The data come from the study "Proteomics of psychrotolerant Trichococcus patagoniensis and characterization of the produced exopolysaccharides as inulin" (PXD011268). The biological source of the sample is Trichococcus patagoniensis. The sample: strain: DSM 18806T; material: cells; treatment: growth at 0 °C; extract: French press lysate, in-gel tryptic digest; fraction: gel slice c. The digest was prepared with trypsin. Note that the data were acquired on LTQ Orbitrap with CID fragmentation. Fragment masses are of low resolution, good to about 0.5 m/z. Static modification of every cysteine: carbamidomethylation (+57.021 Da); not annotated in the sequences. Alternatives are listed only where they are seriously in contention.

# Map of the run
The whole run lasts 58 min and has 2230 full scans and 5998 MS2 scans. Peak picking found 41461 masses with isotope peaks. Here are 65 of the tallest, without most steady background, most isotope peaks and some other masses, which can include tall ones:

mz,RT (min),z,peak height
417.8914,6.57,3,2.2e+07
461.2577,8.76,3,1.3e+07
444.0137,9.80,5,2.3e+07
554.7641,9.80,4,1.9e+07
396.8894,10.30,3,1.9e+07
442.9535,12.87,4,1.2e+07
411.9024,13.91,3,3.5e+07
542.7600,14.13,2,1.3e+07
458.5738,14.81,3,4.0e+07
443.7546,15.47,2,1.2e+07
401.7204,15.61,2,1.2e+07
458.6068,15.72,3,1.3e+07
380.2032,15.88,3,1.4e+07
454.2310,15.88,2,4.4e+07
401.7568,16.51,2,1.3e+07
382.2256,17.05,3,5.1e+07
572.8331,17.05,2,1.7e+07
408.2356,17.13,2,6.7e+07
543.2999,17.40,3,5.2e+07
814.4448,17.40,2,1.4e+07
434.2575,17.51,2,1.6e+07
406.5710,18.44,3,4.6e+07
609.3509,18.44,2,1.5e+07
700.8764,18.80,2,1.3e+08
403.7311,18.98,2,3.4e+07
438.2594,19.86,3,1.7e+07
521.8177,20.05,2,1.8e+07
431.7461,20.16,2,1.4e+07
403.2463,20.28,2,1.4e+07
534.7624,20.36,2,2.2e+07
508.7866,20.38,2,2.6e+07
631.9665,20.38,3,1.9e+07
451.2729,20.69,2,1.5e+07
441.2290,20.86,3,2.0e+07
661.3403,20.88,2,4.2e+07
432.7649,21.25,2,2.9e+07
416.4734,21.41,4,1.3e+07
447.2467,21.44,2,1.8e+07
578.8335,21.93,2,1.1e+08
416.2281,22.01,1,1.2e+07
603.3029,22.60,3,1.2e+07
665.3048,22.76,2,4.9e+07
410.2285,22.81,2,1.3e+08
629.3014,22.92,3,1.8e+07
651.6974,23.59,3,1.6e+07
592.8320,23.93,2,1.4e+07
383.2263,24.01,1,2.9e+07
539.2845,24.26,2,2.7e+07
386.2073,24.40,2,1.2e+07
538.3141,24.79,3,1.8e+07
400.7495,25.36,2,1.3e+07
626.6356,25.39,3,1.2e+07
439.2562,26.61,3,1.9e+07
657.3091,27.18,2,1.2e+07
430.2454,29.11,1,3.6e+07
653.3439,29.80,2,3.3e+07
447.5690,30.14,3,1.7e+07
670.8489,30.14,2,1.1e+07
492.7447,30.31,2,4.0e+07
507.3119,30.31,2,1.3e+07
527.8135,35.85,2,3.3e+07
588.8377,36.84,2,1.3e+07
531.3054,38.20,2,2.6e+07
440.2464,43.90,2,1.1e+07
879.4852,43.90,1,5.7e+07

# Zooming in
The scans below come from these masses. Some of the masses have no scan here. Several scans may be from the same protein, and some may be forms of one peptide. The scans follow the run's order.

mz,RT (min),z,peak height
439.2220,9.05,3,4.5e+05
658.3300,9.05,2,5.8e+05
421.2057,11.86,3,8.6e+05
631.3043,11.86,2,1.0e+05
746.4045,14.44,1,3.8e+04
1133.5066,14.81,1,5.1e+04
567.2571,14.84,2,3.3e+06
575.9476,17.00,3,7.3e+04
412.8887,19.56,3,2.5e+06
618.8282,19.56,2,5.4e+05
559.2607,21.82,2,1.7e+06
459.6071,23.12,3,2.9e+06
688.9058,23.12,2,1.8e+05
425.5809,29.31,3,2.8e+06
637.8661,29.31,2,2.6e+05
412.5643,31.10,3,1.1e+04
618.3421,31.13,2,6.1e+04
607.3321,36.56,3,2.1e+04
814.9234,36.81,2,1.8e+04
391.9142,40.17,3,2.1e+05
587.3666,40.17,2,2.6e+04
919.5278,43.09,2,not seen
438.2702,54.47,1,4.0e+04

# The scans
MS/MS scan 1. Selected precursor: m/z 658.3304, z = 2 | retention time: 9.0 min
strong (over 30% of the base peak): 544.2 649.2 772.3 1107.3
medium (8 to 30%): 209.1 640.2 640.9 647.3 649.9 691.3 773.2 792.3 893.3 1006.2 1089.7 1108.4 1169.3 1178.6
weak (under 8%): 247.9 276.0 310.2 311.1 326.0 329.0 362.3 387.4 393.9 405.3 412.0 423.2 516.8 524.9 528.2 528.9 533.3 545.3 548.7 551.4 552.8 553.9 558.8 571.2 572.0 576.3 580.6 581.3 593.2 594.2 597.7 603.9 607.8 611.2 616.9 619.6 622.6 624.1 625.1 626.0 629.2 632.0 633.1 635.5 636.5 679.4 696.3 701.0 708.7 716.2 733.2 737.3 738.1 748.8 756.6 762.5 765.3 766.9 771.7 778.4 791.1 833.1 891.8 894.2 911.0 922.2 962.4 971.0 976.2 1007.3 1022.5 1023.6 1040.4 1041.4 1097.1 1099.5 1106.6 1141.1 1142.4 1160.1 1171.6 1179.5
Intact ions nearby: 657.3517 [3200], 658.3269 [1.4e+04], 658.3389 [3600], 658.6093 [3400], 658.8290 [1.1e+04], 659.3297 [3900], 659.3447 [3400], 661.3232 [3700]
Assignment: HATLTTASQEEK, probability 0.99
Source protein: PTS system glucitol/sorbitol-specific IIC component (C8U37_11140, A0A2T5IJE8)
Peak annotations: 276.0 y2+ | 533.3 y4+ | 691.3 y6+ | 792.3 y7+ | 893.3 y8+ | 1107.3 y10+ | 1178.6 y11+ | 209.1 b2+ | 310.2 b3+ | 423.2 b4+ | 696.3 b7+ | 1040.4 b10+ | 1169.3 b11+ | 765.3 b8-H2O+ | 1022.5 b10-H2O+ | 649.2 prec-H2O++ | 894.2 y8+ M+1 | 1041.4 b10+ M+1 | 1108.4 y10+ M+1 | 1179.5 y11+ M+1

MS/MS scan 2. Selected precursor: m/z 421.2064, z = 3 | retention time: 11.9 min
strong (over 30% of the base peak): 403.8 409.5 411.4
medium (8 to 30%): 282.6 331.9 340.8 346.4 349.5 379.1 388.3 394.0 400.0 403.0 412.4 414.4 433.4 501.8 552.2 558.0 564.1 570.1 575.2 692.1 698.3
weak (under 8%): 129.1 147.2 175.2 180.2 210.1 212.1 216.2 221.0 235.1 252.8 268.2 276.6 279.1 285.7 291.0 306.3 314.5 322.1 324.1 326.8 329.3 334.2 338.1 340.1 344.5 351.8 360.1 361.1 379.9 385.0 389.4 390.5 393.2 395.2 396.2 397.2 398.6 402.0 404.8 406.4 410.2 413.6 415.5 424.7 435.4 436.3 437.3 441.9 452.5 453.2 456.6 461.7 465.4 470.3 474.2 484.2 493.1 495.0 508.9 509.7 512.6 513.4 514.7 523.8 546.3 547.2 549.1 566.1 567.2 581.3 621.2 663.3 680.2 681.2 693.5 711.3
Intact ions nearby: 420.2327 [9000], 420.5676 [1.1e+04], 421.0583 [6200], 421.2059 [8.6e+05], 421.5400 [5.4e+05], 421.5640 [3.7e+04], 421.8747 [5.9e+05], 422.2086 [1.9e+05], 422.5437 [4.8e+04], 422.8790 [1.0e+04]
Assignment: KSYGQQM(+15.99)TFR, probability 0.99
Source protein: Maltose/maltodextrin transport system permease protein (C8U37_10499, A0A2T5INQ5)
Peak annotations: 322.1 y2+ | 570.1 y4+ | 698.3 y5+ | 349.5 y5++ | 216.2 b2+ | 379.1 b3+ | 564.1 b5+ | 282.6 b5++ | 692.1 b6+ | 346.4 b6++ | 552.2 y4-H2O+ | 340.8 y5-H2O++ | 411.4 b7-H2O++

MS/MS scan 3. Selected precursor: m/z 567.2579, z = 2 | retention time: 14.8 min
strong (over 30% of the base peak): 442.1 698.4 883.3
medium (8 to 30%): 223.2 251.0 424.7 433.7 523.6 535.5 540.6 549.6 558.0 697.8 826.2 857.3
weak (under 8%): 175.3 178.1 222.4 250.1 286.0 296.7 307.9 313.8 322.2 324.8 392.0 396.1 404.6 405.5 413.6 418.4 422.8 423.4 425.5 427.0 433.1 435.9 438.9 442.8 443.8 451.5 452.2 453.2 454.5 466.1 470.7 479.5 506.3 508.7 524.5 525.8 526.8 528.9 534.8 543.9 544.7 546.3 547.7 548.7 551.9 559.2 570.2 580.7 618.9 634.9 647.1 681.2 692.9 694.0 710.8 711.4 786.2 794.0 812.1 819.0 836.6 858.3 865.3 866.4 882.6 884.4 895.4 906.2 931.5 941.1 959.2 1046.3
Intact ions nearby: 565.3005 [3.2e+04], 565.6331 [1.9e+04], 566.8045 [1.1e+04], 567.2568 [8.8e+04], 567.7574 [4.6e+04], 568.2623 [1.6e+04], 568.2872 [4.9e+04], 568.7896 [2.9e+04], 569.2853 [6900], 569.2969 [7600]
Against scan 2, this peptide measures about 128.10 Da lighter. The peaks in common include that scan's y4+ and y5+. Shifted by that mass: that scan's b3+ to 251.0 (b2+ here), b5+ to 435.9 (b4+ here).
Assignment: SYGQQM(+15.99)TFR, probability 0.99
Source protein: Maltose/maltodextrin transport system permease protein (C8U37_10499, A0A2T5INQ5)
Peak annotations: 570.2 y4+ | 698.4 y5+ | 826.2 y6+ | 883.3 y7+ | 442.1 y7++ | 523.6 y8++ | 251.0 b2+ | 435.9 b4+ | 959.2 b8+ | 681.2 y5-NH3+ | 865.3 y7-H2O+ | 694.0 b6-NH3+ | 558.0 prec-H2O++ | 884.4 y7+ M+1

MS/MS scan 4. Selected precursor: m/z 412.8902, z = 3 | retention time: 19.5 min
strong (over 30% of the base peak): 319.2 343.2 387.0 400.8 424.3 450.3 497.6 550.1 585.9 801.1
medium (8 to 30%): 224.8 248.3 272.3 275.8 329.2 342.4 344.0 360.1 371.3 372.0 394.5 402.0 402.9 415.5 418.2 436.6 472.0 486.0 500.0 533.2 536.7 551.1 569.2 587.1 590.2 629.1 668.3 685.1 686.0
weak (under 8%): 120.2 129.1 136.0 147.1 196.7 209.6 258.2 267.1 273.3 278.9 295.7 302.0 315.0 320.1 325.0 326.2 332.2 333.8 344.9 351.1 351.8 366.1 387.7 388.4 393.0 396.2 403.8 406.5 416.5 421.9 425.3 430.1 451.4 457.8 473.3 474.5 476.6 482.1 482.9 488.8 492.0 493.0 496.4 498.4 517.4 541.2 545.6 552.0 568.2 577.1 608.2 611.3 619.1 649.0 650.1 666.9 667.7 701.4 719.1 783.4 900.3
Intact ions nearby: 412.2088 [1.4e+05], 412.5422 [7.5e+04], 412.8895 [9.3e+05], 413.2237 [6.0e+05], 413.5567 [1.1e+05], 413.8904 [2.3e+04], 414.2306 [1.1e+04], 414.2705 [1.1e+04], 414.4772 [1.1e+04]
Assignment: ELFKEGDVATK, probability 0.99
Source protein: Maltose/maltodextrin transport system permease protein (C8U37_10499, A0A2T5INQ5)
Peak annotations: 147.1 y1+ | 248.3 y2+ | 319.2 y3+ | 418.2 y4+ | 533.2 y5+ | 590.2 y6+ | 360.1 y7++ | 424.3 y8++ | 497.6 y9++ | 536.7 b10-H2O++

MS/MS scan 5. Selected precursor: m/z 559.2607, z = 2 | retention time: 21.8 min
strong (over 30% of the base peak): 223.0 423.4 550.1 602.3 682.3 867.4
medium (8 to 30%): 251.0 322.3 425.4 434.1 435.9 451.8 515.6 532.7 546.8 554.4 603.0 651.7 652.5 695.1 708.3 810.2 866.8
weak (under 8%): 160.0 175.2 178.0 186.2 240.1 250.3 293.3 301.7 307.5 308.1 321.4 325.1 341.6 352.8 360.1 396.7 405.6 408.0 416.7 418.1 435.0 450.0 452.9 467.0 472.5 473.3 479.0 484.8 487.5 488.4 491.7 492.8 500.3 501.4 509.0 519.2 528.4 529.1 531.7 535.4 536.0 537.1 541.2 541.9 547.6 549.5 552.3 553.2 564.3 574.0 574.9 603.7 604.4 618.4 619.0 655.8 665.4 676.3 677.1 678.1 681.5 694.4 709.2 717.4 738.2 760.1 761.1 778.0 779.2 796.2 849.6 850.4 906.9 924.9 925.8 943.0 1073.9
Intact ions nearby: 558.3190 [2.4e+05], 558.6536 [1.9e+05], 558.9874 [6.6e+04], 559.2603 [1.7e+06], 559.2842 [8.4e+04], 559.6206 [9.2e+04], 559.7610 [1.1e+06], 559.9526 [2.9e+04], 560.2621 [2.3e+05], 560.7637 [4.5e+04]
Compared with scan 3, the neutral mass is about 15.99 Da lighter. Shared peaks include that scan's b2+ and b4+. Moved by the same mass, divided by the ion's charge: scan 3's y4+ to 554.4, y5+ to 682.3, y6+ to 810.2, y7+ to 867.4, y7++ to 434.1.
Assignment: SYGQQMTFR, probability 0.99
Source protein: Maltose/maltodextrin transport system permease protein (C8U37_10499, A0A2T5INQ5)
Peak annotations: 175.2 y1+ | 322.3 y2+ | 423.4 y3+ | 554.4 y4+ | 682.3 y5+ | 810.2 y6+ | 867.4 y7+ | 434.1 y7++ | 515.6 y8++ | 251.0 b2+ | 308.1 b3+ | 435.9 b4+ | 695.1 b6+ | 796.2 b7+ | 850.4 y7-NH3+ | 425.4 y7-H2O++ | 418.1 b4-H2O+ | 677.1 b6-H2O+ | 223.0 a2+ | 550.1 prec-H2O++

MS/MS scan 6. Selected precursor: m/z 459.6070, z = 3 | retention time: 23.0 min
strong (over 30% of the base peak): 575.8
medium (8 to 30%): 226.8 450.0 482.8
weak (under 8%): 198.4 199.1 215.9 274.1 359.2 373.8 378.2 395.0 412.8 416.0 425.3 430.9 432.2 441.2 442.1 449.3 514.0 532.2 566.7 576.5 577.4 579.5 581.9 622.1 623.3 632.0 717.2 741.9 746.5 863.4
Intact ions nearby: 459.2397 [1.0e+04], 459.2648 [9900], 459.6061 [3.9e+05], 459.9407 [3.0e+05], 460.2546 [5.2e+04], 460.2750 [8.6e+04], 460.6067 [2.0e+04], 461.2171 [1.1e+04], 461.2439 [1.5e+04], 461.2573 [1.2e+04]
Assignment: IISVTGGGIHPVAR, probability 0.99
Source protein: PTS system glucitol/sorbitol-specific IIC component (C8U37_11140, A0A2T5IJE8)
Peak annotations: 432.2 y9++ | 482.8 y10++ | 532.2 y11++ | 575.8 y12++ | 632.0 y13++ | 226.8 b2+

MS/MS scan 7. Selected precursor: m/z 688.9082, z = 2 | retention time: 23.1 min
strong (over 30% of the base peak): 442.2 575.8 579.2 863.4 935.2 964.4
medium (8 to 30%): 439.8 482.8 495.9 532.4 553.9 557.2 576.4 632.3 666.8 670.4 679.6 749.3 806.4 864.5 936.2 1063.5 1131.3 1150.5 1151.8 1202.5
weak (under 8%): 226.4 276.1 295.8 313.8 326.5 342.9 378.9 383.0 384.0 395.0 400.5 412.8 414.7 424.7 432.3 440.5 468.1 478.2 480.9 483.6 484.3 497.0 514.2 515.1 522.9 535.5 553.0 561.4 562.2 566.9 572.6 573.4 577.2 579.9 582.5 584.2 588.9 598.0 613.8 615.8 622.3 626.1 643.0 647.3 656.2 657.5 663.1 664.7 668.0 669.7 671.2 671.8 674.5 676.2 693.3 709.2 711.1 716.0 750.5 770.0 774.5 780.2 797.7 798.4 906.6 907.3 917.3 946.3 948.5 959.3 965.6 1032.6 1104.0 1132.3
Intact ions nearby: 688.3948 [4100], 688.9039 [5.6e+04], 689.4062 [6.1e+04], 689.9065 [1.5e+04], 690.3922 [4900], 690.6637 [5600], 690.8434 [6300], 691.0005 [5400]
Same neutral mass as scan 6, at another charge and at about the same time. Recurring here: that scan's y10++, y11++, y12++ and y13++.
Assignment: IISVTGGGIHPVAR, probability 0.99
Source protein: PTS system glucitol/sorbitol-specific IIC component (C8U37_11140, A0A2T5IJE8)
Peak annotations: 442.2 y4+ | 579.2 y5+ | 749.3 y7+ | 806.4 y8+ | 863.4 y9+ | 964.4 y10+ | 482.8 y10++ | 1063.5 y11+ | 532.4 y11++ | 1150.5 y12+ | 575.8 y12++ | 632.3 y13++ | 514.2 b5+ | 798.4 b9+ | 1032.6 b11+ | 1202.5 b13+ | 679.6 prec-H2O++ | 750.5 y7+ M+1 | 864.5 y9+ M+1

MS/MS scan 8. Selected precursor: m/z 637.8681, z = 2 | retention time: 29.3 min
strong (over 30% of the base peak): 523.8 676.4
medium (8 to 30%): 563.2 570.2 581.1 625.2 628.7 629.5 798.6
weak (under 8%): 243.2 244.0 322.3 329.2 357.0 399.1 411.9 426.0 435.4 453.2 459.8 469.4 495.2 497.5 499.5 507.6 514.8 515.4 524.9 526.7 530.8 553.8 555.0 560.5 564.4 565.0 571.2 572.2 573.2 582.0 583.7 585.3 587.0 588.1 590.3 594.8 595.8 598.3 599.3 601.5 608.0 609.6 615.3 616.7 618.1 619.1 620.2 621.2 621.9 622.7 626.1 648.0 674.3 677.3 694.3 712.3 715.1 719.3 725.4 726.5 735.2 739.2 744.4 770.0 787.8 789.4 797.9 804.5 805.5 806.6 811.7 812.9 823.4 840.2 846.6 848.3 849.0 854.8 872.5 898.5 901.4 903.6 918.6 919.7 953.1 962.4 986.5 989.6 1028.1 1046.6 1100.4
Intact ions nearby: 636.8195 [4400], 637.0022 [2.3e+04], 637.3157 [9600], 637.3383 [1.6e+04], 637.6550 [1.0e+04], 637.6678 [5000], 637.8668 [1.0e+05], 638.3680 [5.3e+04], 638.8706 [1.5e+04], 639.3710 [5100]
Assignment: IDGANKLQIFR, probability 0.99
Source protein: Maltose/maltodextrin transport system permease protein (C8U37_10499, A0A2T5INQ5)
Peak annotations: 322.3 y2+ | 435.4 y3+ | 563.2 y4+ | 676.4 y5+ | 804.5 y6+ | 918.6 y7+ | 459.8 y7++ | 1046.6 y9+ | 523.8 y9++ | 357.0 b4+ | 712.3 b7+ | 840.2 b8+ | 1100.4 b10+ | 453.2 b5-H2O+ | 823.4 b8-NH3+ | 581.1 b6-H2O+ or y10++ | 628.7 prec-H2O++ | 564.4 y4+ M+1 | 677.3 y5+ M+1 | 805.5 y6+ M+1 | 919.7 y7+ M+1

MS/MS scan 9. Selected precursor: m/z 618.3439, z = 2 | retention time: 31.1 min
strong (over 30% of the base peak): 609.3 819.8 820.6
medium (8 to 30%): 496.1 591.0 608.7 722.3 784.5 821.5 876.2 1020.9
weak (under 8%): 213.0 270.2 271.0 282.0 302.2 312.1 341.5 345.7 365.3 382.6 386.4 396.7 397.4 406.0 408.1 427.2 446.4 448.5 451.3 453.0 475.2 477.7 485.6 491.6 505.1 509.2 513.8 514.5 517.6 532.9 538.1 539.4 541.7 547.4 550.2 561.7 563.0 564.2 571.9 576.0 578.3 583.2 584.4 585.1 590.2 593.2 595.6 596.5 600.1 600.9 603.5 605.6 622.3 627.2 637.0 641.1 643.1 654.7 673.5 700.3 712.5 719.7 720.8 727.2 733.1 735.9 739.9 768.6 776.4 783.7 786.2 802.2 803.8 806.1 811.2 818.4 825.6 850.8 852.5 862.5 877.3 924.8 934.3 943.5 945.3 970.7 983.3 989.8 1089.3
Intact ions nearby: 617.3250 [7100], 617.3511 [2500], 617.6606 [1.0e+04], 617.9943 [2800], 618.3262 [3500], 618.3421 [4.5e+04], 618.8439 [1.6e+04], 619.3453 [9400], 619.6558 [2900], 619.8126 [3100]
Assignment: TLSIVLPAM(+15.99)M(+15.99)K, probability 0.95
Source protein: NADP-dependent alcohol dehydrogenase (C8U37_1103, A0A2T5IJT9)
Peak annotations: 722.3 y6+ | 302.2 b3+ | 514.5 b5+ | 397.4 b4-H2O+ | 496.1 b5-H2O+

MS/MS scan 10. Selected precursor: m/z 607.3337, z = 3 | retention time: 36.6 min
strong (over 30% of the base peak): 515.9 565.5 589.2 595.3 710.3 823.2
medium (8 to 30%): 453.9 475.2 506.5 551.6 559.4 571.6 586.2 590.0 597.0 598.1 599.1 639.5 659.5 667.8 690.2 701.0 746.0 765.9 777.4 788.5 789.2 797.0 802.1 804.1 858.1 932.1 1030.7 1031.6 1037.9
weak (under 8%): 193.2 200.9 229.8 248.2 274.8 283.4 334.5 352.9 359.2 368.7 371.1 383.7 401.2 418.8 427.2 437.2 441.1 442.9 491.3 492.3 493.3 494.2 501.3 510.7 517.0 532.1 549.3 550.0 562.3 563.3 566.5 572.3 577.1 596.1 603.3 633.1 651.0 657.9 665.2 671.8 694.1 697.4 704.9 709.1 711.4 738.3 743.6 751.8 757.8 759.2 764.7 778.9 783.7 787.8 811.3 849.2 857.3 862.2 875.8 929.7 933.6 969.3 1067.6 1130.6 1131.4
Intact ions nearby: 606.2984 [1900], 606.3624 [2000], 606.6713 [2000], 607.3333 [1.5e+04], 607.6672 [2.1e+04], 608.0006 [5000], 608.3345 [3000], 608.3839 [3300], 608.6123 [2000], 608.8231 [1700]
Assignment: VKDEPYEAVVSTTLLR, probability 0.95
Source protein: Ribonuclease R (rnr, A0A2T5IN73)
Peak annotations: 401.2 y3+ | 603.3 y5+ | 690.2 y6+ | 789.2 y7+ | 797.0 y14++ | 932.1 b8+ | 515.9 b9++ | 565.5 b10++ | 659.5 b12++ | 710.3 b13++ | 823.2 b15++ | 586.2 y5-NH3+ | 453.9 b4-H2O+

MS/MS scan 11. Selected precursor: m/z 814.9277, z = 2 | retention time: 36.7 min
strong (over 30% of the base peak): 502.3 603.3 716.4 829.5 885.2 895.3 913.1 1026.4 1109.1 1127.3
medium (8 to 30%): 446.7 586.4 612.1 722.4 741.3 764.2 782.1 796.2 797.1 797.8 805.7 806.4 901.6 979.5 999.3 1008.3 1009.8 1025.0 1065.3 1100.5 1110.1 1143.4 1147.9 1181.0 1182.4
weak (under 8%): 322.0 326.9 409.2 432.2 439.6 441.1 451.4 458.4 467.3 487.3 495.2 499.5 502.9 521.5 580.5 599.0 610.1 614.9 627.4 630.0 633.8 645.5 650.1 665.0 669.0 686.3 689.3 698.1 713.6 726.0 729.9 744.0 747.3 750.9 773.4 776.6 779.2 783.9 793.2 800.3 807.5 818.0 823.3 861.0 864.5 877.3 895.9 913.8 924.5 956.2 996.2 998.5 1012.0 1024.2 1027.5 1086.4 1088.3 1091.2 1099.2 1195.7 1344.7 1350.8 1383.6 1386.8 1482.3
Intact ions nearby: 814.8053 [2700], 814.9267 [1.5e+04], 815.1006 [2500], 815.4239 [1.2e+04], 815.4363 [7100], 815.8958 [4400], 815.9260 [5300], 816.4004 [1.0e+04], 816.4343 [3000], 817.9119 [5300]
Assignment: GQGGWGSGLIITPTER, probability 0.99
Source protein: PTS system glucitol/sorbitol-specific IIC component (C8U37_11140, A0A2T5IJE8)
Peak annotations: 502.3 y4+ | 603.3 y5+ | 716.4 y6+ | 829.5 y7+ | 999.3 y9+ | 1086.4 y10+ | 1143.4 y11+ | 722.4 y14++ | 630.0 b7+ | 800.3 b9+ | 913.1 b10+ | 1026.4 b11+ | 1127.3 b12+ | 924.5 y8-H2O+ | 612.1 b7-H2O+ | 782.1 b9-H2O+ | 895.3 b10-H2O+ | 1008.3 b11-H2O+ | 805.7 prec-H2O++ | 1027.5 b11+ M+1

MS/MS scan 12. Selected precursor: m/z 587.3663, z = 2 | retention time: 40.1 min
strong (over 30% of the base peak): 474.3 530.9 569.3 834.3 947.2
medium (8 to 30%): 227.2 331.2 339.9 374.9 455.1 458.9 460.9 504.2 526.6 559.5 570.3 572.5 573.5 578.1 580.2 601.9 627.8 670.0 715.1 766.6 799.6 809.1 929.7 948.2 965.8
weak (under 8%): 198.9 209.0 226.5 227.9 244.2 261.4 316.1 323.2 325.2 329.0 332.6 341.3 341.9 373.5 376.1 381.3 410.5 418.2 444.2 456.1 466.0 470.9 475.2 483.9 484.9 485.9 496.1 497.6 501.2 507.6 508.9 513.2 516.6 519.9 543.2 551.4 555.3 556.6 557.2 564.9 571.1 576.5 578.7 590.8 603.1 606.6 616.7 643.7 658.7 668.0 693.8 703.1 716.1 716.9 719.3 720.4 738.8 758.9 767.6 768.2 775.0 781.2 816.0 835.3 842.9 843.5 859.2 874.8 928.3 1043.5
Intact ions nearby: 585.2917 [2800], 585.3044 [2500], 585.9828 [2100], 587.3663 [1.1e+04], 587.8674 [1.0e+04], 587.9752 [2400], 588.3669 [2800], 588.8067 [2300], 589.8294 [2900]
Assignment: LLLDFIKPSK, probability 0.99
Source protein: ABC-2 type transport system ATP-binding protein (C8U37_111100, A0A2T5IJL6)
Peak annotations: 458.9 y4+ | 719.3 y6+ | 834.3 y7+ | 947.2 y8+ | 474.3 y8++ | 530.9 y9++ | 339.9 b3+ | 455.1 b4+ | 601.9 b5+ | 715.1 b6+ | 209.0 b2-H2O+ | 198.9 a2+ | 578.1 prec-H2O++ | 456.1 b4+ M+1 | 716.1 b6+ M+1 | 835.3 y7+ M+1 | 948.2 y8+ M+1

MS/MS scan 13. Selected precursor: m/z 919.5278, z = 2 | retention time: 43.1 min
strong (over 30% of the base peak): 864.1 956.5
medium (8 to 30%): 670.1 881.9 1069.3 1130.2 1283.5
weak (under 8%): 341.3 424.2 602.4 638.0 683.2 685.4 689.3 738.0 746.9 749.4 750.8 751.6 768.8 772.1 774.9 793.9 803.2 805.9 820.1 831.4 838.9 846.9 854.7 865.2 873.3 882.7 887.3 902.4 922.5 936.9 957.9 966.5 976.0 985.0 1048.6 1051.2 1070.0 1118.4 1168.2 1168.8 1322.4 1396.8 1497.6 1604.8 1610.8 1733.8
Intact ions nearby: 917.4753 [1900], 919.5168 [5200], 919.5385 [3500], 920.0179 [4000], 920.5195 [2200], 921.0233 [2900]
Assignment: NILTIDVLPSSPSGPLSK, probability 0.90
Source protein: PTS system glucitol/sorbitol-specific IIC component (C8U37_11140, A0A2T5IJE8)
Peak annotations: 685.4 y7+ | 956.5 y10+ | 1069.3 y11+ | 1283.5 y13+ | 1497.6 y15+ | 1610.8 y16+ | 805.9 y16++ | 670.1 b6+ | 1604.8 b16+ | 1051.2 y11-H2O+ | 864.1 b8-H2O+ | 1048.6 b10-H2O+

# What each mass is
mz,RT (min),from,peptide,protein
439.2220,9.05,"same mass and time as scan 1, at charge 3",HATLTTASQEEK,PTS system glucitol/sorbitol-specific IIC component (A0A2T5IJE8)
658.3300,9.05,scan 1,HATLTTASQEEK,PTS system glucitol/sorbitol-specific IIC component (A0A2T5IJE8)
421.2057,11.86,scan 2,KSYGQQM(+15.99)TFR,Maltose/maltodextrin transport system permease protein (A0A2T5INQ5)
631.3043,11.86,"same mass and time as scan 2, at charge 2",KSYGQQM(+15.99)TFR,Maltose/maltodextrin transport system permease protein (A0A2T5INQ5)
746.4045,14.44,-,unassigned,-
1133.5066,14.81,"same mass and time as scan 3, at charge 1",SYGQQM(+15.99)TFR,Maltose/maltodextrin transport system permease protein (A0A2T5INQ5)
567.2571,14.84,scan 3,SYGQQM(+15.99)TFR,Maltose/maltodextrin transport system permease protein (A0A2T5INQ5)
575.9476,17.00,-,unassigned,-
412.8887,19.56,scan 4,ELFKEGDVATK,Maltose/maltodextrin transport system permease protein (A0A2T5INQ5)
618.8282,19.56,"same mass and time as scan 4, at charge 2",ELFKEGDVATK,Maltose/maltodextrin transport system permease protein (A0A2T5INQ5)
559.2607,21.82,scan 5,SYGQQMTFR,Maltose/maltodextrin transport system permease protein (A0A2T5INQ5)
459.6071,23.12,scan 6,IISVTGGGIHPVAR,PTS system glucitol/sorbitol-specific IIC component (A0A2T5IJE8)
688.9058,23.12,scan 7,IISVTGGGIHPVAR,PTS system glucitol/sorbitol-specific IIC component (A0A2T5IJE8)
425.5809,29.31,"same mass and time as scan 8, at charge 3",IDGANKLQIFR,Maltose/maltodextrin transport system permease protein (A0A2T5INQ5)
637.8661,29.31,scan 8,IDGANKLQIFR,Maltose/maltodextrin transport system permease protein (A0A2T5INQ5)
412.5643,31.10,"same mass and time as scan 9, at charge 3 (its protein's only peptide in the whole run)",TLSIVLPAM(+15.99)M(+15.99)K,NADP-dependent alcohol dehydrogenase (A0A2T5IJT9) (rests on one peptide)
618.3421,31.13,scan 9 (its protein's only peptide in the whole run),TLSIVLPAM(+15.99)M(+15.99)K,NADP-dependent alcohol dehydrogenase (A0A2T5IJT9) (rests on one peptide)
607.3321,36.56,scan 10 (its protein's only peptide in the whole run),VKDEPYEAVVSTTLLR,rnr (rests on one peptide)
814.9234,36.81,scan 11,GQGGWGSGLIITPTER,PTS system glucitol/sorbitol-specific IIC component (A0A2T5IJE8)
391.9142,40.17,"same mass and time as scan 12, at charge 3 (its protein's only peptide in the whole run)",LLLDFIKPSK,ABC-2 type transport system ATP-binding protein (A0A2T5IJL6) (rests on one peptide)
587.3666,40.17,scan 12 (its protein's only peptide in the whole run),LLLDFIKPSK,ABC-2 type transport system ATP-binding protein (A0A2T5IJL6) (rests on one peptide)
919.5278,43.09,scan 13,NILTIDVLPSSPSGPLSK,PTS system glucitol/sorbitol-specific IIC component (A0A2T5IJE8)
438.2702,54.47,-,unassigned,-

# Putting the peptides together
- Scans 1, 6, 7, 11 and 13: 4 peptides of PTS system glucitol/sorbitol-specific IIC component (C8U37_11140, A0A2T5IJE8). These scans cover residues 13-28, 32-45, 88-105 and 132-143 of its 343 residues.
- Scans 2, 3, 4, 5 and 8: 4 peptides of Maltose/maltodextrin transport system permease protein (C8U37_10499, A0A2T5INQ5). These scans cover residues 5-25 and 343-353 of its 449 residues.